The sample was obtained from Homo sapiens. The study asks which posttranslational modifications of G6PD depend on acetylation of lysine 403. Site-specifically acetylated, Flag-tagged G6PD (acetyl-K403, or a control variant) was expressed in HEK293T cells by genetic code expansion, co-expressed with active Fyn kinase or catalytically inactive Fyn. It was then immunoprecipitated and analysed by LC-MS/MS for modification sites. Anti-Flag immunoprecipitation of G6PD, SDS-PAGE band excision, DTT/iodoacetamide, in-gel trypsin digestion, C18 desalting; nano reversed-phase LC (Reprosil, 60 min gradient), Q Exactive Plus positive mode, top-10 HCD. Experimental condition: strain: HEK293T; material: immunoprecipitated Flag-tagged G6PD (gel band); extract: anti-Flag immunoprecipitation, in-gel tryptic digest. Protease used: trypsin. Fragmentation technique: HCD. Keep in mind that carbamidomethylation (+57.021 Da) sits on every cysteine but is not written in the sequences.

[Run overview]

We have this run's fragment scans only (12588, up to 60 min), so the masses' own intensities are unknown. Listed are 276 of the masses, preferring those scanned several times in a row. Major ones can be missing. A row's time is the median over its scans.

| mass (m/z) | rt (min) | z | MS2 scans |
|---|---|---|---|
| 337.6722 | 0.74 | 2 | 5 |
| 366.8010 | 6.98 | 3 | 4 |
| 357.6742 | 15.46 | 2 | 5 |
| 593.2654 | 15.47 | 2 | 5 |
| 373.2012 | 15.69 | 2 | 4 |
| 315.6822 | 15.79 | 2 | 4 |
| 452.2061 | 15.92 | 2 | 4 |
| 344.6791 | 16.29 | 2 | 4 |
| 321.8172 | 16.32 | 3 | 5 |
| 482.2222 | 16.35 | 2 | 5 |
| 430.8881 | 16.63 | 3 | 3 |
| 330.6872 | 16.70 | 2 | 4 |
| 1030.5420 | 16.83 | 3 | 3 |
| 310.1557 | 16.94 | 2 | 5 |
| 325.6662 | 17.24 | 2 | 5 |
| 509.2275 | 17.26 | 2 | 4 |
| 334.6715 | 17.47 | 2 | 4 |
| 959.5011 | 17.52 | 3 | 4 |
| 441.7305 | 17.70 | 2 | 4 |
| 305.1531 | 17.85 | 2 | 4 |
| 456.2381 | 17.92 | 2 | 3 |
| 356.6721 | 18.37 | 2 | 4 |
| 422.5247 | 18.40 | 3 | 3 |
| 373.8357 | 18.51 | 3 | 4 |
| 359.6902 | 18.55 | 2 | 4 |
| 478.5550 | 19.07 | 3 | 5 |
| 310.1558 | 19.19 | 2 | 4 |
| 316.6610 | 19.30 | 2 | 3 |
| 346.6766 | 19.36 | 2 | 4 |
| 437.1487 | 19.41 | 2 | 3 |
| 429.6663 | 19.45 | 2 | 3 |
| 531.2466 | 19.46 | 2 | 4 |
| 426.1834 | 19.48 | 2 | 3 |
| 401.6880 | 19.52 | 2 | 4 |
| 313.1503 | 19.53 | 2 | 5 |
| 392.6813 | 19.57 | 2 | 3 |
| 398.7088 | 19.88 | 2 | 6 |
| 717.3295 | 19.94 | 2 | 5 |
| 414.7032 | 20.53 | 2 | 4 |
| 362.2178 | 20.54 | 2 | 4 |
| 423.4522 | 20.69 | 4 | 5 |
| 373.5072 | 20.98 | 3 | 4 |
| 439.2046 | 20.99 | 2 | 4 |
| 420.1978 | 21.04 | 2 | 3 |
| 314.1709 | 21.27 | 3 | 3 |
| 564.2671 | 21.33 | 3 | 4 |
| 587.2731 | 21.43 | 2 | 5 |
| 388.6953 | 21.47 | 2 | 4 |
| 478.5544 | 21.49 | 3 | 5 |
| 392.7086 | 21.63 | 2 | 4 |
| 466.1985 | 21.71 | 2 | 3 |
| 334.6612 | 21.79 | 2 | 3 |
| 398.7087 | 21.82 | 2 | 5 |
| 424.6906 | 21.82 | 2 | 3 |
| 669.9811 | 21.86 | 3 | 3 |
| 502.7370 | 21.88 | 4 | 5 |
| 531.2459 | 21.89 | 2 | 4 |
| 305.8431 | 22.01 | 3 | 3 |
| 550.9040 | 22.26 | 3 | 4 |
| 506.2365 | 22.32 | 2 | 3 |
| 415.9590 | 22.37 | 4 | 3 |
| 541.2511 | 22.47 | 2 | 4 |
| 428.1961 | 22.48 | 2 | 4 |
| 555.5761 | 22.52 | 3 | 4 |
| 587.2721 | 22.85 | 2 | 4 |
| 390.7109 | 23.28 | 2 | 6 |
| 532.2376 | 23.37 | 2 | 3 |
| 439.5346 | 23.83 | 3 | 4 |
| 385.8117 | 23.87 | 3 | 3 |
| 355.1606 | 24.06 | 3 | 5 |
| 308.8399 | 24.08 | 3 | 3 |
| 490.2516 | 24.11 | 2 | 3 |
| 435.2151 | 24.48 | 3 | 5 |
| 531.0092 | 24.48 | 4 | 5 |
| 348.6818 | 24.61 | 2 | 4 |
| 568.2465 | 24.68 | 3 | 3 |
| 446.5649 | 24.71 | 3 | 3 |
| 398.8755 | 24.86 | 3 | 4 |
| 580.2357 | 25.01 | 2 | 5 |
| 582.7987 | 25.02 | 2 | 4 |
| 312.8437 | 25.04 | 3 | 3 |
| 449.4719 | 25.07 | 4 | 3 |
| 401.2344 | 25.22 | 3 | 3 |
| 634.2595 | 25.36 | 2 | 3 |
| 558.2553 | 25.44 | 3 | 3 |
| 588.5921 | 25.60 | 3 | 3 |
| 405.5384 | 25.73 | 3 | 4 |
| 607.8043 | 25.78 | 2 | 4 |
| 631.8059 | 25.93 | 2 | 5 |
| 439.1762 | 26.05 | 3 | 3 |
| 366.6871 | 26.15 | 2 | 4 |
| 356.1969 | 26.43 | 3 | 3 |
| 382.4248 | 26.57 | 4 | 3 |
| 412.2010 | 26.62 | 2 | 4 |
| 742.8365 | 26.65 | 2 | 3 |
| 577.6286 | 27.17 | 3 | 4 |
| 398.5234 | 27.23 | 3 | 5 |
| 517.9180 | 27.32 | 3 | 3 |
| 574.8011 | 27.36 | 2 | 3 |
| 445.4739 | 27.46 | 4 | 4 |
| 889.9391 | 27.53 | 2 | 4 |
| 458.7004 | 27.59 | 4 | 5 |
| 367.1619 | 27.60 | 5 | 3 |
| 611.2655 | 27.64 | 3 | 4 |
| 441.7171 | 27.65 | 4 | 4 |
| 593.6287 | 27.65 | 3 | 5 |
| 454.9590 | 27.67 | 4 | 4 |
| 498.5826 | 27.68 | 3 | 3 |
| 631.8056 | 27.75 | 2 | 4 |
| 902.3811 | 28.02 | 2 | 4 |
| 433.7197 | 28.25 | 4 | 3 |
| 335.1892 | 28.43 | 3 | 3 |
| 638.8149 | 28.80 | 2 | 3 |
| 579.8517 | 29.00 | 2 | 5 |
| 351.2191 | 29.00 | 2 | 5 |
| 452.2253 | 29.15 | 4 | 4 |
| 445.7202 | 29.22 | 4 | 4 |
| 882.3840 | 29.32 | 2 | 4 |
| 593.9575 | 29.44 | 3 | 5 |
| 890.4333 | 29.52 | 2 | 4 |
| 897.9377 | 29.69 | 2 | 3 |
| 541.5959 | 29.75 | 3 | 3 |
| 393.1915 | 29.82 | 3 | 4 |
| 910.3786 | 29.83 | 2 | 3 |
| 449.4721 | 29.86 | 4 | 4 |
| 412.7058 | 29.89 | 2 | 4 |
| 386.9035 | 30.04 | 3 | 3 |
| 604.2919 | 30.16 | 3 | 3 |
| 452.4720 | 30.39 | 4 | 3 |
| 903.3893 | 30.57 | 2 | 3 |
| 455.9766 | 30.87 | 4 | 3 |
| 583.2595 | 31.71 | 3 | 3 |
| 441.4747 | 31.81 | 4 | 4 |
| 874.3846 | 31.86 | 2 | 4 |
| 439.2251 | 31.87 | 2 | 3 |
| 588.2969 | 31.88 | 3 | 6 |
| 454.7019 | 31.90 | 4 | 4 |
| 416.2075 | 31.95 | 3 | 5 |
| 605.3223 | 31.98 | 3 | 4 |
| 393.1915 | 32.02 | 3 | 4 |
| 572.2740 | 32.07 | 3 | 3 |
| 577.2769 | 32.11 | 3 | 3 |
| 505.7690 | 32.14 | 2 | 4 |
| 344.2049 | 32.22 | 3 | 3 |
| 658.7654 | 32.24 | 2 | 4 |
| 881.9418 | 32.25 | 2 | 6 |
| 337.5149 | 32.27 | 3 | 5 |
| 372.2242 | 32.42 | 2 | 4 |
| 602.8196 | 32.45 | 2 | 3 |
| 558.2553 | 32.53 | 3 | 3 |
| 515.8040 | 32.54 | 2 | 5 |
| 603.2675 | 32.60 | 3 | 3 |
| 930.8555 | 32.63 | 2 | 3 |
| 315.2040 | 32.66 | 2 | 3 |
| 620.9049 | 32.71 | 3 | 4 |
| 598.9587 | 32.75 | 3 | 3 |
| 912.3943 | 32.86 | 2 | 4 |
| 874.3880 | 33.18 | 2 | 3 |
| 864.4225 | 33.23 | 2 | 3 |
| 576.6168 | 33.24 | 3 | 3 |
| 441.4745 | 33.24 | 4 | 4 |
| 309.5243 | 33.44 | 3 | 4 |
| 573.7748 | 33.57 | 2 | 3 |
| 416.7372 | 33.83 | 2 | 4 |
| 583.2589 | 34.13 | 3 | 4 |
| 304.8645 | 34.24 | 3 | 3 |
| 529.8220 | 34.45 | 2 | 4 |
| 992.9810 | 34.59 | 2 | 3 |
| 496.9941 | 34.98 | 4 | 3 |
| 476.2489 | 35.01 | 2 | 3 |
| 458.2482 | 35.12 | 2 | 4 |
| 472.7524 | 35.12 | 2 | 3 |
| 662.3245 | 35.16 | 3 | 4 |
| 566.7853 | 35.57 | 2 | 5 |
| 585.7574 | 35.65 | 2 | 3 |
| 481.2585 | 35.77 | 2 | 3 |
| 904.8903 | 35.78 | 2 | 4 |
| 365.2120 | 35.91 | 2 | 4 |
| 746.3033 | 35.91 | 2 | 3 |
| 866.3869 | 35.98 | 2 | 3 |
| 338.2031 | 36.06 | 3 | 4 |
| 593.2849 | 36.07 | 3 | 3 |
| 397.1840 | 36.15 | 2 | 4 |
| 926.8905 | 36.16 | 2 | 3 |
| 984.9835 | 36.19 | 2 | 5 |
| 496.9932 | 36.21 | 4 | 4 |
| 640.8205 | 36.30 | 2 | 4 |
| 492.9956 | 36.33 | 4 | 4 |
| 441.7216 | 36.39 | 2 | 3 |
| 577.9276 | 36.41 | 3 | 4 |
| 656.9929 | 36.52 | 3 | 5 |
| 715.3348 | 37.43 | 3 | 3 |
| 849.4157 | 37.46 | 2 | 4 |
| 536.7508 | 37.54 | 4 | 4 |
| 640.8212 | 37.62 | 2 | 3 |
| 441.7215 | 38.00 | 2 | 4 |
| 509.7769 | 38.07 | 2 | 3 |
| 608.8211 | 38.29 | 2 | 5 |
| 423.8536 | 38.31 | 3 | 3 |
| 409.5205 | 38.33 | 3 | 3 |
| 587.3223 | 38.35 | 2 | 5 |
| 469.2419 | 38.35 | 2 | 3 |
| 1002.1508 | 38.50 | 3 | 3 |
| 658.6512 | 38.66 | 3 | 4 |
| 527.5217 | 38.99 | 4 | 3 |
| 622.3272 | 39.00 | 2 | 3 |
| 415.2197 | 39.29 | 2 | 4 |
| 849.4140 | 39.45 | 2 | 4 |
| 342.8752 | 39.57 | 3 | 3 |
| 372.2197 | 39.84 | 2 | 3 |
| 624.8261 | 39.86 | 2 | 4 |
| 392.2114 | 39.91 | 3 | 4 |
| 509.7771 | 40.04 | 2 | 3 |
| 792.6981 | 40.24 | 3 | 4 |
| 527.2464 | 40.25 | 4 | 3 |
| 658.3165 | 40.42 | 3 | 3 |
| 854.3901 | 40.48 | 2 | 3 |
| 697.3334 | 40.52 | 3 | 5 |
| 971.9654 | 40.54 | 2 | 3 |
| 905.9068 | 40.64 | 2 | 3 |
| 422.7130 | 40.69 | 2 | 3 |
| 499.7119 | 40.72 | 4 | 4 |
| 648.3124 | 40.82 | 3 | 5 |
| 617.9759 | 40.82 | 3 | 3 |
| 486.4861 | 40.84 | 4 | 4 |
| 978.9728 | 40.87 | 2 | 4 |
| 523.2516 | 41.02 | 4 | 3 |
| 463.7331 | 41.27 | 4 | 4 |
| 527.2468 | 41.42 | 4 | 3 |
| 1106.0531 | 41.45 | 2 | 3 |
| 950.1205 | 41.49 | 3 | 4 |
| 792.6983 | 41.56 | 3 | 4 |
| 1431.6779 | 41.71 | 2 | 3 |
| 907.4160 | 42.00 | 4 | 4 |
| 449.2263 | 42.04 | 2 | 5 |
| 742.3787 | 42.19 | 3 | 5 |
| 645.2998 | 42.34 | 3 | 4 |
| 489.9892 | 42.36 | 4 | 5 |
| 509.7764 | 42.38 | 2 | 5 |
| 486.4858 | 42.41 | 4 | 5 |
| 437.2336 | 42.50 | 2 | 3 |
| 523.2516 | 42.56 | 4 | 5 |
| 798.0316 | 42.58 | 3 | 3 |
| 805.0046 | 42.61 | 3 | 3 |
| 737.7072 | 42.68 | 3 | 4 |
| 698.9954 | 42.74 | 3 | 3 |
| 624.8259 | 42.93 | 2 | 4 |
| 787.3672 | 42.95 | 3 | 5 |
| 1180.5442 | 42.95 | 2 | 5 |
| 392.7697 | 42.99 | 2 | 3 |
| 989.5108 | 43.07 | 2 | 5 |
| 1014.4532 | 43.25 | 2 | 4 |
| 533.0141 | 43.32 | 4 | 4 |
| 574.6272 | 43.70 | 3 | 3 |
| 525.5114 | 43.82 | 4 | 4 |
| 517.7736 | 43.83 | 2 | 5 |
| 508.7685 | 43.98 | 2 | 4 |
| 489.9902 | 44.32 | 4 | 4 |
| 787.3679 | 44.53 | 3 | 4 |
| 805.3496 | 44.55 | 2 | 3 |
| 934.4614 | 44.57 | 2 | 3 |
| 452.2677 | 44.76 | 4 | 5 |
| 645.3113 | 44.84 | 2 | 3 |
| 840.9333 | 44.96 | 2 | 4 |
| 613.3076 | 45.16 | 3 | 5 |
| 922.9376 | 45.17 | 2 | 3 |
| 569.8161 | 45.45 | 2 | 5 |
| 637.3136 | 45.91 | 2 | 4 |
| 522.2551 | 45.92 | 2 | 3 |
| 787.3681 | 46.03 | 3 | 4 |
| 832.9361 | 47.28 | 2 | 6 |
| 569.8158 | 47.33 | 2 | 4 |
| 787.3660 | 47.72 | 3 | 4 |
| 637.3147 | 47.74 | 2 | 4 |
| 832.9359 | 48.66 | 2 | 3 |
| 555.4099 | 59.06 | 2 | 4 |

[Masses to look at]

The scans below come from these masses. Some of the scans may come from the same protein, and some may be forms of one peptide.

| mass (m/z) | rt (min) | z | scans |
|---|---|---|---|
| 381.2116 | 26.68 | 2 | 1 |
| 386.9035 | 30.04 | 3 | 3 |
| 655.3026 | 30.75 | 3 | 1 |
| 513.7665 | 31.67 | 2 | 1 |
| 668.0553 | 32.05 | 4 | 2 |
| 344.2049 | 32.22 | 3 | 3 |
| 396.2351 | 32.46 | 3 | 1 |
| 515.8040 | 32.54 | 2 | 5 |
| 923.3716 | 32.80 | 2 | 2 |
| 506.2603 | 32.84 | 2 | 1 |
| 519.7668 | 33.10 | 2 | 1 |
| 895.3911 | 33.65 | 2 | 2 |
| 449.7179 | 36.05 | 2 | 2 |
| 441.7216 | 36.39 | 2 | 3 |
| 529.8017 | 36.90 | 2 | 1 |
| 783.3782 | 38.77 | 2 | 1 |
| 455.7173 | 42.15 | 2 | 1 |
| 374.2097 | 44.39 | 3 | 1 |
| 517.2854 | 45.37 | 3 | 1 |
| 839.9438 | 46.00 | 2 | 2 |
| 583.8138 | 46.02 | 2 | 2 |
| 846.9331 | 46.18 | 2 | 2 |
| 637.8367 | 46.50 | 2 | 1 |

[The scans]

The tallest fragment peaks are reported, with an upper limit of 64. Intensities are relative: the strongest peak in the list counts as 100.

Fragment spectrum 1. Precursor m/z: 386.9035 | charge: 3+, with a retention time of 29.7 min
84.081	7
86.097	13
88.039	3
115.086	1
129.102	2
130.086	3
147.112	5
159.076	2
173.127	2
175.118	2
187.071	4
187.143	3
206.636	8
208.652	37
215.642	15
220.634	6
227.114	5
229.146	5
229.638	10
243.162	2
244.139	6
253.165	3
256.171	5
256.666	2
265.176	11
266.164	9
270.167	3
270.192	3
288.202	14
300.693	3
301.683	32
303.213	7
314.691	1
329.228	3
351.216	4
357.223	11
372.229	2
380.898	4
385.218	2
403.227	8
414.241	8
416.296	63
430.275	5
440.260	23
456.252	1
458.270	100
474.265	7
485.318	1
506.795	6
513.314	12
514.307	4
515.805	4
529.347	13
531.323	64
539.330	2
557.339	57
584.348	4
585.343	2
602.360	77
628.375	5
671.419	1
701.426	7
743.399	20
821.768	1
Identified fragments:
| m/z | ion |
|---|---|
| 84.08 | K-NH3 immonium |
| 86.10 | L/I immonium |
| 88.04 | D immonium |
| 129.10 | y(1)-H2O |
| 130.09 | y(1)-NH3 |
| 147.11 | y(1) |
| 159.08 | internal-AD-CO |
| 187.07 | internal-AD |
| 208.65 | y(3)²⁺ |
| 220.63 | b(4)-H2O²⁺ |
| 227.11 | b(2)-NH3 |
| 229.64 | b(4)²⁺ |
| 244.14 | b(2) |
| 266.16 | y(4)²⁺ |
| 270.17 | b(5)-H2O²⁺ |
| 270.19 | internal-RL |
| 301.68 | y(5)²⁺ |
| 303.21 | y(2) |
| 314.69 | b(6)²⁺ |
| 329.23 | a(3) |
| 351.22 | y(6)²⁺ |
| 357.22 | b(3) |
| 380.90 | parent-H2O³⁺ |
| 385.22 | internal-DIR |
| 416.30 | y(3) |
| 430.28 | a(4) |
| 440.26 | b(4)-H2O |
| 456.25 | internal-ADIR |
| 458.27 | b(4) |
| 506.80 | b(9)²⁺ |
| 513.31 | y(4)-H2O |
| 529.35 | a(5) |
| 531.32 | y(4) |
| 539.33 | b(5)-H2O |
| 557.34 | b(5) |
| 584.35 | y(5)-H2O |
| 602.36 | y(5) |
| 628.38 | b(6) |
| 701.43 | y(6) |
| 743.40 | b(7) |
First choice: SRLTVADIRK
Probability correct: 0.99
Source protein: Glucose-6-phosphate 1-dehydrogenase (G6PD, P11413)

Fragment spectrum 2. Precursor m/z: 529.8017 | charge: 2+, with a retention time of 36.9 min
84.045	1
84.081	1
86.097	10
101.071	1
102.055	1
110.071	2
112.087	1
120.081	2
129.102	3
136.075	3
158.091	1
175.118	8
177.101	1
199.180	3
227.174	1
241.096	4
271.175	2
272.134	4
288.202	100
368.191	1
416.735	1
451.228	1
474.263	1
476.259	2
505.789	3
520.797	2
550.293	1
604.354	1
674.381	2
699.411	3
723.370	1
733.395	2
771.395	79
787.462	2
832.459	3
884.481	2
Identified fragments:
| m/z | ion |
|---|---|
| 86.10 | L/I immonium |
| 112.09 | R-NH3 immonium |
| 158.09 | y(1)-NH3 |
| 175.12 | y(1) |
| 271.18 | y(2)-NH3 |
| 272.13 | b(2) |
| 288.20 | y(2) |
| 368.19 | b(3)-NH3 |
| 474.26 | y(4) |
| 520.80 | parent-H2O²⁺ |
| 674.38 | y(6) |
| 771.40 | b(7) |
| 787.46 | y(7) |
| 884.48 | b(8) |
First choice: (fo)-SRLTVADIR
Probability correct: 0.45
Next best: S(fo)RLTVADIR (prob. 0.40)
Same sequence; the site is what is uncertain.
Source protein: Glucose-6-phosphate 1-dehydrogenase (G6PD, P11413)

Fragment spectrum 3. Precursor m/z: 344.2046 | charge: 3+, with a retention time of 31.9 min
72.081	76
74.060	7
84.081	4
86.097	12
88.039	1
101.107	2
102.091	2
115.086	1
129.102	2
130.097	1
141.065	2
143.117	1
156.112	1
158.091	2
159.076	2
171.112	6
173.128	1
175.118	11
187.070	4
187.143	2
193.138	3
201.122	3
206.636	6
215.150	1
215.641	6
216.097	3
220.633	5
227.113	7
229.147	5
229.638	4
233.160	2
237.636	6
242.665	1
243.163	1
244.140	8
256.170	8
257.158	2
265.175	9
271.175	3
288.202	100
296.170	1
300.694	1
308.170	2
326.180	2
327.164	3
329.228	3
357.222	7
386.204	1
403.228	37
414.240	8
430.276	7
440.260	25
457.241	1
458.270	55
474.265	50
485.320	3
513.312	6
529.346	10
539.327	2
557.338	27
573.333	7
Against scan 1, the neutral mass is about 128.10 Da lighter. Recurring here: that scan's b(2), b(3), b(4), b(4)²⁺ and b(5). Moved by the same mass, divided by the ion's charge: scan 1's y(2) to 175.12 (y(1) here), y(3) to 288.20 (y(2) here), y(4) to 403.23 (y(3) here), y(5) to 474.27 (y(4) here), y(5)²⁺ to 237.64 (y(4)²⁺ here).
Identified fragments:
| m/z | ion |
|---|---|
| 72.08 | V immonium |
| 74.06 | T immonium |
| 86.10 | L/I immonium |
| 88.04 | D immonium |
| 143.12 | internal-VA-CO |
| 158.09 | y(1)-NH3 |
| 159.08 | internal-AD-CO |
| 171.11 | internal-VA |
| 173.13 | internal-TV-CO |
| 175.12 | y(1) |
| 187.07 | internal-AD |
| 201.12 | internal-TV |
| 220.63 | b(4)-H2O²⁺ |
| 227.11 | b(2)-NH3 |
| 229.64 | b(4)²⁺ |
| 237.64 | y(4)²⁺ |
| 244.14 | b(2) |
| 271.18 | y(2)-NH3 |
| 288.20 | y(2) |
| 329.23 | a(3) |
| 357.22 | b(3) |
| 386.20 | y(3)-NH3 |
| 403.23 | y(3) |
| 430.28 | a(4) |
| 440.26 | b(4)-H2O |
| 457.24 | y(4)-NH3 |
| 458.27 | b(4) |
| 474.27 | y(4) |
| 529.35 | a(5) |
| 539.33 | b(5)-H2O |
| 557.34 | b(5) |
| 573.33 | y(5) |
First choice: SRLTVADIR
Probability correct: 0.99
Source protein: Glucose-6-phosphate 1-dehydrogenase (G6PD, P11413)

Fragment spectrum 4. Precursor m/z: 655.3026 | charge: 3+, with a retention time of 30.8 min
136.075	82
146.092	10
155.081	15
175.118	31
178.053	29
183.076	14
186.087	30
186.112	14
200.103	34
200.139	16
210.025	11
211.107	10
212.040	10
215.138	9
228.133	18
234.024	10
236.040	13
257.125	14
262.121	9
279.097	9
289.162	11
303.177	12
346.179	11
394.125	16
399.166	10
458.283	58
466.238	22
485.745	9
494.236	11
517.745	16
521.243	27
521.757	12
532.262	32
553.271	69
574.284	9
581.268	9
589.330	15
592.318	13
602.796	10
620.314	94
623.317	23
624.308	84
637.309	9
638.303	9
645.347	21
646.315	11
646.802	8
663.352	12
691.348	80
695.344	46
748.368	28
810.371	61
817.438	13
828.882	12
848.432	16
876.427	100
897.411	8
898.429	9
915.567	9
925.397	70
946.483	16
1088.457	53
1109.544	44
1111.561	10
Identified fragments:
| m/z | ion |
|---|---|
| 136.08 | Y immonium |
| 175.12 | y(1) |
| 186.09 | internal-GQ |
| 228.13 | internal-VAG |
| 257.13 | internal-AGQ |
| 279.10 | internal-YD |
| 303.18 | y(2) |
| 346.18 | b(6)²⁺ |
| 394.13 | internal-YDD |
| 466.24 | y(3) |
| 521.24 | b(4) |
| 553.27 | y(4) |
| 592.32 | a(5) |
| 620.31 | b(5) |
| 624.31 | y(5) |
| 663.35 | a(6) |
| 691.35 | b(6) |
| 695.34 | y(6) |
| 748.37 | b(7) |
| 810.37 | y(7) |
| 848.43 | a(8) |
| 876.43 | b(8) |
| 925.40 | y(8) |
| 1088.46 | y(9) |
First choice: RNSYVAGQYDDAASYQR
Probability correct: 0.99
Source protein: Glucose-6-phosphate 1-dehydrogenase (G6PD, P11413)

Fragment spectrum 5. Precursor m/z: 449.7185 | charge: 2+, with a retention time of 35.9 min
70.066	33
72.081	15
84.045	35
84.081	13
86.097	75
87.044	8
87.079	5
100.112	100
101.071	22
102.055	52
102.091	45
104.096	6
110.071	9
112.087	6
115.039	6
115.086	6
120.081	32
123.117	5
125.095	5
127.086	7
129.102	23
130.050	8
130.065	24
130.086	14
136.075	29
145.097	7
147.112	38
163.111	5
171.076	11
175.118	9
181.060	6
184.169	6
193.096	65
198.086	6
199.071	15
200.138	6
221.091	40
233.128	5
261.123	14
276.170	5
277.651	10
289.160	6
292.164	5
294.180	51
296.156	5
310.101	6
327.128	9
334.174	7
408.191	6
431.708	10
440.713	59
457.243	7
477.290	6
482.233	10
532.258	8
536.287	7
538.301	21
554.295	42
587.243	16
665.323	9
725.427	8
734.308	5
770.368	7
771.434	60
Identified fragments:
| m/z | ion |
|---|---|
| 70.07 | P immonium |
| 84.05 | E-H2O immonium |
| 84.08 | K-NH3 immonium |
| 101.07 | a(1) |
| 102.06 | E immonium |
| 120.08 | F immonium |
| 129.10 | y(1)-H2O |
| 130.09 | y(1)-NH3 |
| 147.11 | y(1) |
| 198.09 | b(2)-H2O |
| 199.07 | b(2)-NH3 |
| 276.17 | y(2)-H2O |
| 277.65 | y(4)²⁺ |
| 294.18 | y(2) |
| 327.13 | b(3)-H2O |
| 408.19 | internal-P(ox)FF |
| 440.71 | parent-H2O²⁺ |
| 536.29 | y(4)-H2O |
| 554.30 | y(4) |
| 587.24 | b(5)-H2O |
| 665.32 | y(5)-H2O |
| 734.31 | b(6)-H2O |
| 770.37 | y(6) |
First choice: QSEP(ox)FFK
Probability correct: 0.60
Source protein: Glucose-6-phosphate 1-dehydrogenase (G6PD, P11413), if the peptide is right

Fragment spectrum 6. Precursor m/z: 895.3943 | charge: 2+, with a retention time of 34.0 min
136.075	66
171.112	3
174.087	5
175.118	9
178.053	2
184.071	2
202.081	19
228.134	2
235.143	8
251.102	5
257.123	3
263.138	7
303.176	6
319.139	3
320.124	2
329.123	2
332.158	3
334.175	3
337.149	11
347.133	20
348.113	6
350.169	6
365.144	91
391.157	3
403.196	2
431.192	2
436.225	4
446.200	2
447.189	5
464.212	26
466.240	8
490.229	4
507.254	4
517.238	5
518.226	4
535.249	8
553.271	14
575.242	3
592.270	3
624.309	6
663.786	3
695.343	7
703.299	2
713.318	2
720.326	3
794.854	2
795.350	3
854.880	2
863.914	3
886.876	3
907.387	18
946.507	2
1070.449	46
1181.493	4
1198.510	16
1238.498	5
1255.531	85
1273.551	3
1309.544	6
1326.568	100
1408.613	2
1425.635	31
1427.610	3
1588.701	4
Identified fragments:
| m/z | ion |
|---|---|
| 136.08 | Y immonium |
| 171.11 | internal-VA |
| 174.09 | a(2) |
| 175.12 | y(1) |
| 184.07 | b(2)-H2O |
| 202.08 | b(2) |
| 228.13 | internal-VAG |
| 235.14 | internal-YV-CO |
| 251.10 | internal-SY |
| 257.12 | internal-AGQ |
| 263.14 | internal-YV |
| 303.18 | y(2) |
| 332.16 | internal-SYV-H2O |
| 334.18 | internal-YVA |
| 337.15 | a(3) |
| 347.13 | b(3)-H2O |
| 350.17 | internal-SYV |
| 365.14 | b(3) |
| 446.20 | b(4)-H2O |
| 447.19 | b(4)-NH3 |
| 464.21 | b(4) |
| 466.24 | y(3) |
| 507.25 | a(5) |
| 517.24 | b(5)-H2O |
| 518.23 | b(5)-NH3 |
| 535.25 | b(5) |
| 553.27 | y(4) |
| 575.24 | b(6)-NH3 |
| 592.27 | b(6) |
| 624.31 | y(5) |
| 663.79 | y(12)²⁺ |
| 695.34 | y(6) |
| 703.30 | b(7)-NH3 |
| 713.32 | y(13)²⁺ |
| 720.33 | b(7) |
| 794.85 | y(14)²⁺ |
| 795.35 | y(14)²⁺+i |
| 886.88 | parent-NH3²⁺ |
| 907.39 | y(8) |
| 1070.45 | y(9) |
| 1198.51 | y(10) |
| 1238.50 | y(11)-NH3 |
| 1255.53 | y(11) |
| 1309.54 | y(12)-NH3 |
| 1326.57 | y(12) |
| 1408.61 | y(13)-NH3 |
| 1425.64 | y(13) |
| 1588.70 | y(14) |
First choice: NSYVAGQYD(-h2o)DAASYQR
Probability correct: 0.45
Next best: NSYVAGQYDD(-h2o)AASYQR (prob. 0.45)
Same sequence; the site is what is uncertain.
Source protein: Glucose-6-phosphate 1-dehydrogenase (G6PD, P11413)

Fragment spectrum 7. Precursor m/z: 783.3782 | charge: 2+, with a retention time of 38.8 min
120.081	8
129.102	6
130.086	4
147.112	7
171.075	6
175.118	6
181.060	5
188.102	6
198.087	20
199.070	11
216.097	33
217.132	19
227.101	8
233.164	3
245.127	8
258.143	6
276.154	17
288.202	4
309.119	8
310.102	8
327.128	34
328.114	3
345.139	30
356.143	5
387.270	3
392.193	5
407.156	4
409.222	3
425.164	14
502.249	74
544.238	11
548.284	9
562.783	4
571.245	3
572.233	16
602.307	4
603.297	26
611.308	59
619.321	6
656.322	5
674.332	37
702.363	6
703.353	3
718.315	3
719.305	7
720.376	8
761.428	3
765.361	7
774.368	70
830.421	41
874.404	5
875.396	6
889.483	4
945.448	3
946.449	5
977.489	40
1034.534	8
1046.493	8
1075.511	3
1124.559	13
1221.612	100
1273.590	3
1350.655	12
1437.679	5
Identified fragments:
| m/z | ion |
|---|---|
| 120.08 | F immonium |
| 129.10 | y(1)-H2O |
| 130.09 | y(1)-NH3 |
| 147.11 | y(1) |
| 188.10 | a(2) |
| 198.09 | b(2)-H2O |
| 199.07 | b(2)-NH3 |
| 216.10 | b(2) |
| 217.13 | internal-PF-CO |
| 227.10 | internal-EP |
| 245.13 | internal-PF |
| 258.14 | y(2)-H2O |
| 276.15 | y(2) |
| 327.13 | b(3)-H2O |
| 328.11 | b(3)-NH3 |
| 345.14 | b(3) |
| 356.14 | internal-PEE |
| 392.19 | internal-PFF |
| 425.16 | b(4)-NH3 |
| 502.25 | y(4) |
| 548.28 | internal-PFFK(fo) |
| 562.78 | y(9)²⁺ |
| 571.25 | b(5)-H2O |
| 572.23 | b(5)-NH3 |
| 602.31 | y(10)-H2O²⁺ |
| 603.30 | y(5) |
| 611.31 | y(10)²⁺ |
| 619.32 | internal-PFFK(fo)A |
| 656.32 | y(6)-H2O |
| 674.33 | y(6) |
| 718.32 | b(6)-H2O |
| 719.31 | b(6)-NH3 |
| 774.37 | parent-H2O²⁺ |
| 830.42 | y(7) |
| 874.40 | b(7)-H2O |
| 875.40 | b(7)-NH3 |
| 945.45 | b(8)-H2O |
| 977.49 | y(8) |
| 1046.49 | b(9)-H2O |
| 1124.56 | y(9) |
| 1221.61 | y(10) |
| 1350.66 | y(11) |
| 1437.68 | y(12) |
First choice: QSEPFFK(fo)ATPEEK
Probability correct: 0.90
Source protein: Glucose-6-phosphate 1-dehydrogenase (G6PD, P11413)

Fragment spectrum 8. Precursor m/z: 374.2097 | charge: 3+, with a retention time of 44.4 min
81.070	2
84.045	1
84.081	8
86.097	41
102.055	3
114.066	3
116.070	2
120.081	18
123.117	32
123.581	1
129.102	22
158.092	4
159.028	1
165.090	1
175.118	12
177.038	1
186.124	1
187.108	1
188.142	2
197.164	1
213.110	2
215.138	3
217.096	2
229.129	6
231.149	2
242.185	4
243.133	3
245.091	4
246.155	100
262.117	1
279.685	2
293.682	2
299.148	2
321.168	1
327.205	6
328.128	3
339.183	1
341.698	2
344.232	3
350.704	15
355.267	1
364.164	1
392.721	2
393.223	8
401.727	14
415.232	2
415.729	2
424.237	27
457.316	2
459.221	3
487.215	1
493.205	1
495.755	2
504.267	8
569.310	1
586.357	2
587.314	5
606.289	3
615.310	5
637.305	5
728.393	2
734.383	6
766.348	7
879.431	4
Identified fragments:
| m/z | ion |
|---|---|
| 84.05 | E-H2O immonium |
| 84.08 | K-NH3 immonium |
| 86.10 | L/I immonium |
| 102.06 | E immonium |
| 120.08 | F immonium |
| 123.58 | y(2)²⁺ |
| 158.09 | y(1)-NH3 |
| 175.12 | y(1) |
| 215.14 | internal-LE-CO |
| 217.10 | internal-D(-h2o)F-CO |
| 229.13 | y(2)-NH3 |
| 242.19 | b(2) |
| 243.13 | internal-LE |
| 245.09 | internal-D(-h2o)F |
| 246.16 | y(2) |
| 355.27 | b(3) |
| 393.22 | y(3) |
| 487.22 | internal-LED(-h2o)F |
| 495.76 | y(8)-NH3²⁺ |
| 504.27 | y(8)²⁺ |
| 637.31 | y(5) |
| 728.39 | b(6) |
| 766.35 | y(6) |
| 879.43 | y(7) |
First choice: LKLED(-h2o)FFAR
Probability correct: 0.85
Source protein: Glucose-6-phosphate 1-dehydrogenase (G6PD, P11413)

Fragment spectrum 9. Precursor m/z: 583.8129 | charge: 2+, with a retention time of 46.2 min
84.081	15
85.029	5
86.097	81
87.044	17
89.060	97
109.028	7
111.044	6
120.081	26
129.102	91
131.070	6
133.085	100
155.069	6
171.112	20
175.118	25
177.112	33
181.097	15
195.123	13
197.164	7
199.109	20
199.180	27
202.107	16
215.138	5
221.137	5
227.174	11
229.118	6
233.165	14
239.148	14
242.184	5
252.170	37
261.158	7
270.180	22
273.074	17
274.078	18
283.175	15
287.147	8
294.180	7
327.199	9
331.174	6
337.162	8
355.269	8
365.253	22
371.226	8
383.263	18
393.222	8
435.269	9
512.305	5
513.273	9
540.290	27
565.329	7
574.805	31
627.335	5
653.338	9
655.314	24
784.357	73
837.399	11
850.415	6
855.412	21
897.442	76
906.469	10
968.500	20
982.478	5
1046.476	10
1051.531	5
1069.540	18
Identified fragments:
| m/z | ion |
|---|---|
| 84.08 | K-NH3 immonium |
| 86.10 | L/I immonium |
| 120.08 | F immonium |
| 175.12 | y(1) |
| 242.18 | a(2) |
| 252.17 | b(2)-H2O |
| 270.18 | b(2) |
| 355.27 | a(3) |
| 365.25 | b(3)-H2O |
| 371.23 | internal-KLE |
| 383.26 | b(3) |
| 393.22 | y(3) |
| 512.31 | b(4) |
| 513.27 | y(8)²⁺ |
| 540.29 | y(4) |
| 574.81 | parent-H2O²⁺ |
| 627.34 | b(5) |
| 655.31 | y(5) |
| 784.36 | y(6) |
| 897.44 | y(7) |
First choice: (fo)-LKLEDFFAR
Probability correct: 0.85
Source protein: Glucose-6-phosphate 1-dehydrogenase (G6PD, P11413)

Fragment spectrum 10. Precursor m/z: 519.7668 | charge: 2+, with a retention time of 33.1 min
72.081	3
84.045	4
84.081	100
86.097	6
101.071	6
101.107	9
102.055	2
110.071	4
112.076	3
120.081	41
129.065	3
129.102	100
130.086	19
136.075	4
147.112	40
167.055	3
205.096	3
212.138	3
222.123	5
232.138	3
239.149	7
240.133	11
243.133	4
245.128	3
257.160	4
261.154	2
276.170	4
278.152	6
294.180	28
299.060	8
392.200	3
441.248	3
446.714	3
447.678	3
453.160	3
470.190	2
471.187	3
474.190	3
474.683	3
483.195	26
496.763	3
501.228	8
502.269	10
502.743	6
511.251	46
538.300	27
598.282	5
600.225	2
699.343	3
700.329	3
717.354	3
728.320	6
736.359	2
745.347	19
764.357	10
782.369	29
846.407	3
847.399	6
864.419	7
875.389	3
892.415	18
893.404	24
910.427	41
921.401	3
Identified fragments:
| m/z | ion |
|---|---|
| 84.05 | E-H2O immonium |
| 84.08 | K-NH3 immonium |
| 101.07 | Q immonium |
| 101.11 | a(1) |
| 102.06 | E immonium |
| 120.08 | F immonium |
| 129.10 | y(1)-H2O |
| 130.09 | y(1)-NH3 |
| 147.11 | y(1) |
| 239.15 | b(2)-H2O |
| 240.13 | b(2)-NH3 |
| 245.13 | internal-PF |
| 257.16 | b(2) |
| 276.17 | y(2)-H2O |
| 294.18 | y(2) |
| 441.25 | y(3) |
| 446.71 | b(7)²⁺ |
| 470.19 | internal-QS(fo)EP |
| 501.23 | b(4) |
| 511.25 | parent-NH3²⁺ |
| 538.30 | y(4) |
| 598.28 | b(5) |
| 717.35 | a(6) |
| 728.32 | b(6)-NH3 |
| 745.35 | b(6) |
| 764.36 | y(6)-H2O |
| 782.37 | y(6) |
| 864.42 | a(7) |
| 875.39 | b(7)-NH3 |
| 892.42 | b(7) |
| 893.40 | y(7)-NH3 |
| 910.43 | y(7) |
First choice: KQS(fo)EPFFK
Probability correct: 0.90
Source protein: Glucose-6-phosphate 1-dehydrogenase (G6PD, P11413)

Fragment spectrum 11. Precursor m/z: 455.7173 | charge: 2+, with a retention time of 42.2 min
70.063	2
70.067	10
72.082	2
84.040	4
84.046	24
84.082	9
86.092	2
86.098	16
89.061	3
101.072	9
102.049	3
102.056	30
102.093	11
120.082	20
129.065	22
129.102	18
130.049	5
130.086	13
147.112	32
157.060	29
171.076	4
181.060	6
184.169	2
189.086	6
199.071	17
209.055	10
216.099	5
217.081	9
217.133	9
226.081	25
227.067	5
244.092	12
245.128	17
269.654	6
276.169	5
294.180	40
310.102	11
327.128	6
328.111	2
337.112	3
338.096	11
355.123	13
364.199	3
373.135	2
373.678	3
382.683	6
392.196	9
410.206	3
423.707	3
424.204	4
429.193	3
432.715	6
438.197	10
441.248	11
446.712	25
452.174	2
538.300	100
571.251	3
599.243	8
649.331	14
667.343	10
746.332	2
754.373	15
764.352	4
Compared with scan 10, this peptide measures about 128.10 Da lighter. The peaks in common include that scan's y(1), y(2), y(3) and y(4). Moved by the same mass: scan 10's b(4) to 373.14 (b(3) here).
Identified fragments:
| m/z | ion |
|---|---|
| 70.07 | P immonium |
| 120.08 | F immonium |
| 129.07 | a(1) |
| 129.10 | y(1)-H2O |
| 130.09 | y(1)-NH3 |
| 147.11 | y(1) |
| 157.06 | b(1) |
| 189.09 | internal-SE-CO |
| 199.07 | internal-SE-H2O |
| 216.10 | a(2) |
| 217.08 | internal-SE |
| 217.13 | internal-PF-CO |
| 226.08 | b(2)-H2O |
| 227.07 | b(2)-NH3 |
| 244.09 | b(2) |
| 245.13 | internal-PF |
| 269.65 | y(4)²⁺ |
| 276.17 | y(2)-H2O |
| 294.18 | y(2) |
| 355.12 | b(3)-H2O |
| 373.14 | b(3) |
| 392.20 | internal-PFF |
| 441.25 | y(3) |
| 446.71 | parent-H2O²⁺ |
| 452.17 | b(4)-H2O |
| 538.30 | y(4) |
| 599.24 | b(5)-H2O |
| 649.33 | y(5)-H2O |
| 667.34 | y(5) |
| 754.37 | y(6) |
First choice: (fo)-QSEPFFK
Probability correct: 0.85
Source protein: Glucose-6-phosphate 1-dehydrogenase (G6PD, P11413)

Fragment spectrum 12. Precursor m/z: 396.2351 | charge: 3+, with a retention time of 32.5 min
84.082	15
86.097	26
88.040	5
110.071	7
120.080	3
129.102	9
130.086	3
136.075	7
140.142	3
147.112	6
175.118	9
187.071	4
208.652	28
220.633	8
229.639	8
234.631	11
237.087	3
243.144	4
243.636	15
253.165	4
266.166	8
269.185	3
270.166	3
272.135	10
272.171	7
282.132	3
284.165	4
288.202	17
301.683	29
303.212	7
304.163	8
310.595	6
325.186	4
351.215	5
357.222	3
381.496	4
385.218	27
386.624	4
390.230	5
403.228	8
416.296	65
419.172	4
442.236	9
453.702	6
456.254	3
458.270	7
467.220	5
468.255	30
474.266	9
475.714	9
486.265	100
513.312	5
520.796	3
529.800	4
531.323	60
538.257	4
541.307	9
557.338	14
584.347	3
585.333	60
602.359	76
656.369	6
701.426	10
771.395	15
Identified fragments: no ion series assigned
First choice: unidentified

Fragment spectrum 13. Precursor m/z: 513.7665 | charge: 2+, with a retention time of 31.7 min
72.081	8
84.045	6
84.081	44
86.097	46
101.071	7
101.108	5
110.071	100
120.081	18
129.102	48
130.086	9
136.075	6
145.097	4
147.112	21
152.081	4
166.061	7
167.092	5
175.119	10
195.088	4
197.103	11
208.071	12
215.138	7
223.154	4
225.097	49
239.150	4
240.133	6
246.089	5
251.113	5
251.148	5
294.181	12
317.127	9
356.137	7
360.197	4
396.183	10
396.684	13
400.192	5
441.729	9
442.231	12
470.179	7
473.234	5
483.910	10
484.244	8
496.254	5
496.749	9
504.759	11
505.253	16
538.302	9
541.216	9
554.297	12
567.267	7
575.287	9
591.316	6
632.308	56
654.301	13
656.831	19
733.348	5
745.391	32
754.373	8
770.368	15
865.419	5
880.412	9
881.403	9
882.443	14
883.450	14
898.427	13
Compared with scan 10, this peptide measures about 12.00 Da lighter. Recurring here: scan 10's y(1) and y(2). Shifted by that mass: scan 10's b(6) to 733.35, b(7) to 880.41, y(6) to 770.37, y(7) to 898.43.
Identified fragments:
| m/z | ion |
|---|---|
| 84.05 | E-H2O immonium |
| 84.08 | K-NH3 immonium |
| 101.07 | Q immonium |
| 101.11 | a(1) |
| 120.08 | F immonium |
| 129.10 | y(1)-H2O |
| 130.09 | y(1)-NH3 |
| 147.11 | y(1) |
| 239.15 | b(2)-H2O |
| 240.13 | b(2)-NH3 |
| 294.18 | y(2) |
| 473.23 | b(4) |
| 504.76 | parent-H2O²⁺ |
| 505.25 | parent-NH3²⁺ |
| 554.30 | y(4) |
| 733.35 | b(6) |
| 770.37 | y(6) |
| 880.41 | b(7) |
| 881.40 | y(7)-NH3 |
| 898.43 | y(7) |
First choice: KQSEP(ox)FFK
Probability correct: 0.75
Source protein: Glucose-6-phosphate 1-dehydrogenase (G6PD, P11413), if the peptide is right

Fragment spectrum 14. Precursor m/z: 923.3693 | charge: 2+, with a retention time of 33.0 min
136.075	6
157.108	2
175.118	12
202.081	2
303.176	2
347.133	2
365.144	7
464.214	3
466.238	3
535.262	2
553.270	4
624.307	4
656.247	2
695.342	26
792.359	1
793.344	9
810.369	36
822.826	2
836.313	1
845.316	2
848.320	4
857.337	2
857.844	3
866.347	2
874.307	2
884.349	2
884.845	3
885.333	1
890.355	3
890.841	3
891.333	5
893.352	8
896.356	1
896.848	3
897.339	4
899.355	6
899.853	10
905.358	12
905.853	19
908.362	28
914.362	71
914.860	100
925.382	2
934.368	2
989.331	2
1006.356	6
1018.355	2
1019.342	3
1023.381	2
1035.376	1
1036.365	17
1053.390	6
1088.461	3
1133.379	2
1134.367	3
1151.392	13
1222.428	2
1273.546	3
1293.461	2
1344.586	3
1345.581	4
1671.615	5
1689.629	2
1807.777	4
Compared with scan 4, the neutral mass is about 118.16 Da lighter. Shared peaks include scan 4's y(1), y(2), y(3), y(4), y(5), y(6) and y(7).
Identified fragments:
| m/z | ion |
|---|---|
| 136.08 | Y immonium |
| 157.11 | y(1)-H2O |
| 175.12 | y(1) |
| 202.08 | b(2) |
| 303.18 | y(2) |
| 347.13 | b(3)-H2O |
| 365.14 | b(3) |
| 464.21 | b(4) |
| 466.24 | y(3) |
| 535.26 | y(4)-H2O |
| 553.27 | y(4) |
| 624.31 | y(5) |
| 656.25 | y(11)²⁺ |
| 695.34 | y(6) |
| 792.36 | y(7)-H2O |
| 793.34 | y(7)-NH3 |
| 810.37 | y(7) |
| 822.83 | y(14)²⁺ |
| 857.34 | y(15)-H2O²⁺ |
| 857.84 | y(15)-H2O²⁺+i |
| 866.35 | y(15)²⁺ |
| 914.36 | parent-H2O²⁺ |
| 914.86 | parent-NH3²⁺ |
| 1018.36 | b(9)-H2O |
| 1019.34 | b(9)-NH3 |
| 1036.37 | b(9) |
| 1133.38 | b(10)-H2O |
| 1134.37 | b(10)-NH3 |
| 1151.39 | b(10) |
| 1222.43 | b(11) |
| 1293.46 | b(12) |
| 1671.62 | b(15) |
First choice: NSYVAGQYDDAASYQR and a calcium ion in place of two protons (+37.947 Da), position not fixed by the fragments
Probability correct: 0.90
Source protein: Glucose-6-phosphate 1-dehydrogenase (G6PD, P11413)

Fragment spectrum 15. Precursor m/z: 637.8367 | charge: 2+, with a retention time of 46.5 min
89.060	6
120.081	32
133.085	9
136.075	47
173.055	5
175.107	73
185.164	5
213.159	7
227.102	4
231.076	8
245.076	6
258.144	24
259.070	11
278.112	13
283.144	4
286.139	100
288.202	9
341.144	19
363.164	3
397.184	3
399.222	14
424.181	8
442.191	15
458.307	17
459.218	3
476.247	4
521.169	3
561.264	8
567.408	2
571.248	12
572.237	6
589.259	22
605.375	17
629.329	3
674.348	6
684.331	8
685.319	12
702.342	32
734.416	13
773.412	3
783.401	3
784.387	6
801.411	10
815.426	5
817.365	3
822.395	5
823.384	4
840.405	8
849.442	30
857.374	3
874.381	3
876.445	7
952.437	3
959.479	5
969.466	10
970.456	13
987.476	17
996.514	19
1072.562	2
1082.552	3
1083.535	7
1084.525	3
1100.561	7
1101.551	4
Identified fragments:
| m/z | ion |
|---|---|
| 120.08 | F immonium |
| 173.06 | b(2) |
| 175.11 | y(2) |
| 185.16 | internal-IV-CO |
| 213.16 | internal-IV |
| 227.10 | internal-PE |
| 258.14 | a(3) |
| 286.14 | b(3) |
| 341.14 | internal-PEN |
| 363.16 | internal-NTF |
| 399.22 | b(4) |
| 442.19 | internal-PENT |
| 476.25 | internal-NTFI |
| 589.26 | internal-PENTF |
| 702.34 | internal-PENTFI |
| 822.40 | b(8)-H2O |
| 823.38 | b(8)-NH3 |
| 840.41 | b(8) |
| 876.45 | y(8) |
| 959.48 | a(9) |
| 969.47 | b(9)-H2O |
| 970.46 | b(9)-NH3 |
| 987.48 | b(9) |
| 1072.56 | a(10) |
| 1082.55 | b(10)-H2O |
| 1083.54 | b(10)-NH3 |
| 1100.56 | b(10) |
First choice: DGLLPENTFIVG
Probability correct: 0.99
Source protein: Glucose-6-phosphate 1-dehydrogenase (G6PD, P11413)

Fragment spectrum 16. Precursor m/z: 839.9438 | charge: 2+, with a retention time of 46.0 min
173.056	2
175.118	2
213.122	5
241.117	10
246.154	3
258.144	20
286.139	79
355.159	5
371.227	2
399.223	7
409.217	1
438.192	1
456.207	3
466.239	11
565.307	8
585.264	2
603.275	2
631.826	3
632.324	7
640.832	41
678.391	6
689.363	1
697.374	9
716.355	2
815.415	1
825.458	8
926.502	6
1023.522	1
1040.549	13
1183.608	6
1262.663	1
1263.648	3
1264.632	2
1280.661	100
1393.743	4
Against scan 15, the neutral mass is about 404.21 Da heavier. Shared peaks include scan 15's b(2), b(3) and b(4). Moved by the same mass: scan 15's y(8) to 1280.66 (y(11) here).
Identified fragments:
| m/z | ion |
|---|---|
| 173.06 | b(2) |
| 175.12 | y(1) |
| 213.12 | internal-PE(me)-CO |
| 241.12 | internal-PE(me) |
| 246.15 | y(2) |
| 258.14 | a(3) |
| 286.14 | b(3) |
| 355.16 | internal-PE(me)N |
| 371.23 | a(4) |
| 399.22 | b(4) |
| 409.22 | y(3) |
| 456.21 | internal-PE(me)NT |
| 466.24 | y(4) |
| 565.31 | y(5) |
| 603.28 | internal-PE(me)NTF |
| 631.83 | y(11)-H2O²⁺ |
| 632.32 | y(11)-NH3²⁺ |
| 640.83 | y(11)²⁺ |
| 678.39 | y(6) |
| 697.37 | y(12)²⁺ |
| 716.36 | internal-PE(me)NTFI |
| 825.46 | y(7) |
| 926.50 | y(8) |
| 1023.52 | y(9)-NH3 |
| 1040.55 | y(9) |
| 1183.61 | y(10) |
| 1280.66 | y(11) |
| 1393.74 | y(12) |
First choice: DGLLPE(me)NTFIVGYAR
Probability correct: 0.90
Source protein: Glucose-6-phosphate 1-dehydrogenase (G6PD, P11413)

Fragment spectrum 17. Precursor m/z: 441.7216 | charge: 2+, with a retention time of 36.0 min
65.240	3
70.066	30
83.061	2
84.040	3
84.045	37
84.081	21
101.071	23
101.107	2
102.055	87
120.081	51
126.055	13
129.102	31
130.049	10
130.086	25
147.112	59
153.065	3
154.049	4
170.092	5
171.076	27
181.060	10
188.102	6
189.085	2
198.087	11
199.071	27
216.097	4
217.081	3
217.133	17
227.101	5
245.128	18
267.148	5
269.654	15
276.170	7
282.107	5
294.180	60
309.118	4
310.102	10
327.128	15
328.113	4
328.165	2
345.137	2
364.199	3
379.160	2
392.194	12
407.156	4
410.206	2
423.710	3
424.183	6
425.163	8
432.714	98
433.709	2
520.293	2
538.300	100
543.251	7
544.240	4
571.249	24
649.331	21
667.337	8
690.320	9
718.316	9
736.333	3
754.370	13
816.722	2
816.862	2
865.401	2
Compared with scan 11, this peptide measures about 27.99 Da lighter. The peaks in common include scan 11's y(1), y(2), y(4), y(4)²⁺, y(5) and y(6). Shifted by that mass: that scan's b(2) to 216.10, b(3) to 345.14.
Identified fragments:
| m/z | ion |
|---|---|
| 70.07 | P immonium |
| 84.05 | E-H2O immonium |
| 84.08 | K-NH3 immonium |
| 101.07 | a(1) |
| 101.11 | K immonium |
| 102.06 | E immonium |
| 120.08 | F immonium |
| 129.10 | y(1)-H2O |
| 130.09 | y(1)-NH3 |
| 147.11 | y(1) |
| 188.10 | a(2) |
| 189.09 | internal-SE-CO |
| 198.09 | b(2)-H2O |
| 199.07 | b(2)-NH3 |
| 216.10 | b(2) |
| 217.08 | internal-SE |
| 217.13 | internal-PF-CO |
| 227.10 | internal-EP |
| 245.13 | internal-PF |
| 269.65 | y(4)²⁺ |
| 276.17 | y(2)-H2O |
| 294.18 | y(2) |
| 327.13 | b(3)-H2O |
| 328.11 | b(3)-NH3 |
| 345.14 | b(3) |
| 392.19 | internal-PFF |
| 424.18 | b(4)-H2O |
| 425.16 | b(4)-NH3 |
| 432.71 | parent-H2O²⁺ |
| 520.29 | y(4)-H2O |
| 538.30 | y(4) |
| 571.25 | b(5)-H2O |
| 649.33 | y(5)-H2O |
| 667.34 | y(5) |
| 718.32 | b(6)-H2O |
| 736.33 | b(6) |
| 754.37 | y(6) |
First choice: QSEPFFK
Probability correct: 0.98
Source protein: Glucose-6-phosphate 1-dehydrogenase (G6PD, P11413)

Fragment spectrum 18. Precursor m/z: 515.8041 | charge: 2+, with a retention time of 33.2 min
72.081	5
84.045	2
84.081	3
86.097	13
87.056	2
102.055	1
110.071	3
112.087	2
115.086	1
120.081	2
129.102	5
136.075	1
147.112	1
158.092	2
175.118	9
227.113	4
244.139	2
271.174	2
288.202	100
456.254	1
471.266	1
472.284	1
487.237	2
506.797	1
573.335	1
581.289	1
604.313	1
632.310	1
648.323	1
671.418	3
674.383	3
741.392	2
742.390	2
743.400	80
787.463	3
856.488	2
The same neutral mass as scan 3, at another charge. Recurring here: scan 3's b(2), y(1), y(2) and y(5).
Identified fragments:
| m/z | ion |
|---|---|
| 72.08 | V immonium |
| 86.10 | L/I immonium |
| 112.09 | R-NH3 immonium |
| 158.09 | y(1)-NH3 |
| 175.12 | y(1) |
| 227.11 | b(2)-NH3 |
| 244.14 | b(2) |
| 271.17 | y(2)-NH3 |
| 288.20 | y(2) |
| 456.25 | y(4)-H2O |
| 472.28 | y(8)²⁺ |
| 506.80 | parent-H2O²⁺ |
| 573.34 | y(5) |
| 674.38 | y(6) |
| 743.40 | b(7) |
| 787.46 | y(7) |
| 856.49 | b(8) |
First choice: SRLTVADIR
Probability correct: 0.99
Source protein: Glucose-6-phosphate 1-dehydrogenase (G6PD, P11413)

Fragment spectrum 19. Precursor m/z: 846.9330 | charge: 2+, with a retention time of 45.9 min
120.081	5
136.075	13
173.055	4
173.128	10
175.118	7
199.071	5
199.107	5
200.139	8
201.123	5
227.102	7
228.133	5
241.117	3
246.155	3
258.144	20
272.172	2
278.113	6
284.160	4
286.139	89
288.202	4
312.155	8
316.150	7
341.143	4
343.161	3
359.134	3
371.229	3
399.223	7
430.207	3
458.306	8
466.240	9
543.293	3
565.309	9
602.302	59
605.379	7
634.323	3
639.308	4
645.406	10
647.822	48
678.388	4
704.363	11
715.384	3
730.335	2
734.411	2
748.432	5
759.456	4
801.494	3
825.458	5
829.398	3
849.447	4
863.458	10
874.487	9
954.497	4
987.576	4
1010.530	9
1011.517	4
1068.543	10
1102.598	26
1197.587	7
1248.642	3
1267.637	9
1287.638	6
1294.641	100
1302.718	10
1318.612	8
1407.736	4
Compared with scan 16, this peptide measures about 13.98 Da heavier. Recurring here: scan 16's b(3), b(4), y(1), y(2), y(4), y(5), y(6) and y(7). Moved by the same mass, divided by the ion's charge: that scan's y(10) to 1197.59, y(11) to 1294.64, y(11)²⁺ to 647.82, y(12) to 1407.74, y(12)²⁺ to 704.36.
Identified fragments:
| m/z | ion |
|---|---|
| 120.08 | F immonium |
| 136.08 | Y immonium |
| 173.06 | b(2) |
| 175.12 | y(1) |
| 199.11 | internal-PE-CO |
| 227.10 | internal-PE |
| 246.16 | y(2) |
| 258.14 | a(3) |
| 286.14 | b(3) |
| 341.14 | internal-PEN |
| 371.23 | a(4) |
| 399.22 | b(4) |
| 466.24 | y(4) |
| 565.31 | y(5) |
| 639.31 | y(11)-NH3²⁺ |
| 647.82 | y(11)²⁺ |
| 678.39 | y(6) |
| 704.36 | y(12)²⁺ |
| 730.34 | internal-PENT(fo)FI |
| 825.46 | y(7) |
| 954.50 | y(8) |
| 1068.54 | y(9) |
| 1197.59 | y(10) |
| 1294.64 | y(11) |
| 1407.74 | y(12) |
First choice: DGLLPENT(fo)FIVGYAR
Probability correct: 0.90
Source protein: Glucose-6-phosphate 1-dehydrogenase (G6PD, P11413)

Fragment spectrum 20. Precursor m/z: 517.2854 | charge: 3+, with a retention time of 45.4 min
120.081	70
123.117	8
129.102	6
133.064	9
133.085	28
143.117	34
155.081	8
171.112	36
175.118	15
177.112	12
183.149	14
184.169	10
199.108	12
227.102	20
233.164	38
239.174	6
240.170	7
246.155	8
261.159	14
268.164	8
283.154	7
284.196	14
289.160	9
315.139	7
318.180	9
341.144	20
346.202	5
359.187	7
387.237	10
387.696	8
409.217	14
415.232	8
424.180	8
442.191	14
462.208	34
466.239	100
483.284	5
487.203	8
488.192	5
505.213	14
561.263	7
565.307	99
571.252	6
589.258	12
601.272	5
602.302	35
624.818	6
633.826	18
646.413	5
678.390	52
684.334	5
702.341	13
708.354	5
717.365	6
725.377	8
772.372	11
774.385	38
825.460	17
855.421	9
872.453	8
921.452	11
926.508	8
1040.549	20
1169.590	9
Relative to scan 16, the neutral mass is about 129.04 Da lighter. The peaks in common include scan 16's y(2), y(3), y(4), y(5), y(6), y(7), y(8) and y(9).
Identified fragments:
| m/z | ion |
|---|---|
| 120.08 | F immonium |
| 143.12 | a(2) |
| 171.11 | b(2) |
| 175.12 | y(1) |
| 199.11 | internal-PE-CO |
| 227.10 | internal-PE |
| 233.16 | internal-FI-CO |
| 246.16 | y(2) |
| 261.16 | internal-FI |
| 283.15 | y(5)²⁺ |
| 284.20 | b(3) |
| 341.14 | internal-PEN |
| 409.22 | y(3) |
| 442.19 | internal-PENT |
| 466.24 | y(4) |
| 565.31 | y(5) |
| 589.26 | internal-PENTF |
| 624.82 | y(11)-H2O²⁺ |
| 633.83 | y(11)²⁺ |
| 678.39 | y(6) |
| 702.34 | internal-PENTFI |
| 708.35 | b(7)-NH3 |
| 725.38 | b(7) |
| 825.46 | y(7) |
| 855.42 | b(8)-NH3 |
| 872.45 | b(8) |
| 926.51 | y(8) |
| 1040.55 | y(9) |
| 1169.59 | y(10) |
First choice: GLLPENTFIVGYAR
Probability correct: 0.99
Source protein: Glucose-6-phosphate 1-dehydrogenase (G6PD, P11413)

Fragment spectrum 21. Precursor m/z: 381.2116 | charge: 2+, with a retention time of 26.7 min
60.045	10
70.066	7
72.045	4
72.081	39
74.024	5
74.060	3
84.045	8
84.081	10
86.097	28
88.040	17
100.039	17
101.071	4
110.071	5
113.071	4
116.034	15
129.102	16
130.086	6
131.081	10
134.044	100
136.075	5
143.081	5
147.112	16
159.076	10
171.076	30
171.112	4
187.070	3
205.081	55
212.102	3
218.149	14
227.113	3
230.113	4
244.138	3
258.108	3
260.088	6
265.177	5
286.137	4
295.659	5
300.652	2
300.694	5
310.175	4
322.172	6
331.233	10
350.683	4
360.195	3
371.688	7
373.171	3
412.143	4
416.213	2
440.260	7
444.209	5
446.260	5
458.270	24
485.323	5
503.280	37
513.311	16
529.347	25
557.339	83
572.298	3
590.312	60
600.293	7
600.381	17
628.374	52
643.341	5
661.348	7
Relative to scan 3, the neutral mass is about 269.18 Da lighter. The peaks in common include that scan's b(2), b(4) and b(5). Moved by the same mass: that scan's y(3) to 134.04 (y(1) here), y(4) to 205.08 (y(2) here).
Identified fragments:
| m/z | ion |
|---|---|
| 60.05 | a(1) |
| 72.08 | V immonium |
| 74.06 | T immonium |
| 86.10 | L/I immonium |
| 88.04 | D immonium |
| 116.03 | y(1)-H2O |
| 134.04 | y(1) |
| 171.11 | internal-VA |
| 187.07 | y(2)-H2O |
| 205.08 | y(2) |
| 227.11 | b(2)-NH3 |
| 244.14 | b(2) |
| 286.14 | y(3)-H2O |
| 440.26 | b(4)-H2O |
| 458.27 | b(4) |
| 529.35 | a(5) |
| 557.34 | b(5) |
| 600.38 | a(6) |
| 628.37 | b(6) |
First choice: SRLTVAD
Probability correct: 0.85
Source protein: Glucose-6-phosphate 1-dehydrogenase (G6PD, P11413)

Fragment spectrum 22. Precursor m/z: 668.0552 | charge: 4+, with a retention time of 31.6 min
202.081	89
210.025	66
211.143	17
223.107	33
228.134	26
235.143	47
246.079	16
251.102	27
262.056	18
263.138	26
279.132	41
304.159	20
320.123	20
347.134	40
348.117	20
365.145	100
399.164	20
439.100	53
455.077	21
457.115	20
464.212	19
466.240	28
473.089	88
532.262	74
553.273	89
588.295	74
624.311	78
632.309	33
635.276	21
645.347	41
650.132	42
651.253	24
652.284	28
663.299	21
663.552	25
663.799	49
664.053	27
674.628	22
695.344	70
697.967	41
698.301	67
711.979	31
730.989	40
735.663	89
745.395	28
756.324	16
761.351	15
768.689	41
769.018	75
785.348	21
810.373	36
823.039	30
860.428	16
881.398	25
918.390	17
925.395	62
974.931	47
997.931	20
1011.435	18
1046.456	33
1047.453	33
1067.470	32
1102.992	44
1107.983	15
Identified fragments:
| m/z | ion |
|---|---|
| 466.24 | y(3) |
| 553.27 | y(4) |
| 624.31 | y(5) |
| 663.55 | parent-H2O⁴⁺ |
| 663.80 | parent-NH3⁴⁺ |
| 664.05 | parent-NH3⁴⁺+i |
| 695.34 | y(6) |
| 810.37 | y(7) |
| 925.40 | y(8) |
| 1046.46 | b(9)-NH3 |
| 1047.45 | b(9)-NH3+i |
First choice: LEDFFARN(-nh3)SYVAGQYDDAASYQR
Probability correct: 0.30
Source protein: Glucose-6-phosphate 1-dehydrogenase (G6PD, P11413), if the peptide is right

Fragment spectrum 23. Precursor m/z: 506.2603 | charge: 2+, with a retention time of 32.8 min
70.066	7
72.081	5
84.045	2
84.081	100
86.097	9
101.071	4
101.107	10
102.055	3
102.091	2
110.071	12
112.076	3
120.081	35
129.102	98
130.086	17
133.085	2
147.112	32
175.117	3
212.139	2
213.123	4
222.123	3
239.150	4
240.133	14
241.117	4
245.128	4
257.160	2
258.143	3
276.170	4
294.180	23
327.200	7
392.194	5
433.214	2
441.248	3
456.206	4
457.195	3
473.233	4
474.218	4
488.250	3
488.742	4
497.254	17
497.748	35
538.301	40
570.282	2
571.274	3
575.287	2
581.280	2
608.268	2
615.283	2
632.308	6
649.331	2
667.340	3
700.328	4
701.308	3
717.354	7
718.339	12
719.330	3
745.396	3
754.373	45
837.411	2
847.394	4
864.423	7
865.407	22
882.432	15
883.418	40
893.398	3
Against scan 10, the neutral mass is about 27.01 Da lighter. Shared peaks include scan 10's y(1), y(2), y(3) and y(4). Moved by the same mass: scan 10's b(4) to 474.22, b(5) to 571.27, b(6) to 718.34, b(7) to 865.41, y(7) to 883.42.
Identified fragments:
| m/z | ion |
|---|---|
| 70.07 | P immonium |
| 84.05 | E-H2O immonium |
| 84.08 | K-NH3 immonium |
| 101.11 | a(1) |
| 102.06 | E immonium |
| 120.08 | F immonium |
| 129.10 | y(1)-H2O |
| 130.09 | y(1)-NH3 |
| 147.11 | y(1) |
| 240.13 | b(2)-H2O |
| 241.12 | b(2)-NH3 |
| 245.13 | internal-PF |
| 258.14 | b(2) |
| 276.17 | y(2)-H2O |
| 294.18 | y(2) |
| 392.19 | internal-PFF |
| 441.25 | y(3) |
| 456.21 | b(4)-H2O |
| 457.20 | b(4)-NH3 |
| 474.22 | b(4) |
| 497.25 | parent-H2O²⁺ |
| 497.75 | parent-NH3²⁺ |
| 538.30 | y(4) |
| 571.27 | b(5) |
| 649.33 | y(5)-H2O |
| 667.34 | y(5) |
| 700.33 | b(6)-H2O |
| 701.31 | b(6)-NH3 |
| 718.34 | b(6) |
| 754.37 | y(6) |
| 837.41 | a(7) |
| 847.39 | b(7)-H2O |
| 865.41 | b(7) |
| 883.42 | y(7) |
First choice: KQ(deam)SEPFFK
Probability correct: 0.99
Source protein: Glucose-6-phosphate 1-dehydrogenase (G6PD, P11413)

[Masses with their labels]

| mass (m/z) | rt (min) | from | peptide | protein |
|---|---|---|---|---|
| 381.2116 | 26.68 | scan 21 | SRLTVAD | G6PD |
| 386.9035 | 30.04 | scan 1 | SRLTVADIRK | G6PD |
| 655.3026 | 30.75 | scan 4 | RNSYVAGQYDDAASYQR | G6PD |
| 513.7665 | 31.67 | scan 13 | KQSEP(ox)FFK (uncertain) | G6PD, if the peptide is right |
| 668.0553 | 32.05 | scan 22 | LEDFFARN(-nh3)SYVAGQYDDAASYQR (only a guess) | G6PD, if the peptide is right |
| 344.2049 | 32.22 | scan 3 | SRLTVADIR | G6PD |
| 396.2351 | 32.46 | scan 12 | unknown | - |
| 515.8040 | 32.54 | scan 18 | SRLTVADIR | G6PD |
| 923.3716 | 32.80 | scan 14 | NSYVAGQYDDAASYQR + a calcium ion in place of two protons (+37.947 Da) (site open) | G6PD |
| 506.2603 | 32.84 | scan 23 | KQ(deam)SEPFFK | G6PD |
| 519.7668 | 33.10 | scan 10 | KQS(fo)EPFFK | G6PD |
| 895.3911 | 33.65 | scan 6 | NSYVAGQYD(-h2o)DAASYQR (site uncertain) | G6PD |
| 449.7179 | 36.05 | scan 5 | QSEP(ox)FFK (uncertain) | G6PD, if the peptide is right |
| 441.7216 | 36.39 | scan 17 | QSEPFFK | G6PD |
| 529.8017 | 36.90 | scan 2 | (fo)-SRLTVADIR (site uncertain) | G6PD |
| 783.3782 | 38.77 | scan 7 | QSEPFFK(fo)ATPEEK | G6PD |
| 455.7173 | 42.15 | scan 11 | (fo)-QSEPFFK | G6PD |
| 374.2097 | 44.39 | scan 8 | LKLED(-h2o)FFAR | G6PD |
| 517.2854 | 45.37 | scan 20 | GLLPENTFIVGYAR | G6PD |
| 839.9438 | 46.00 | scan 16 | DGLLPE(me)NTFIVGYAR | G6PD |
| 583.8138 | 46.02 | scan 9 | (fo)-LKLEDFFAR | G6PD |
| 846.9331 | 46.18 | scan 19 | DGLLPENT(fo)FIVGYAR | G6PD |
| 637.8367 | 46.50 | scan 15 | DGLLPENTFIVG | G6PD |

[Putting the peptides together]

- Scans 1, 2, 3, 4, 6, 7, 8, 9, 10, 11, 14, 15, 16, 17, 18, 19, 20, 21 and 23: 12 peptides of Glucose-6-phosphate 1-dehydrogenase (G6PD, P11413). These scans cover residues 58-120 of its 515 residues. Scans 5, 13 and 22 may belong here too.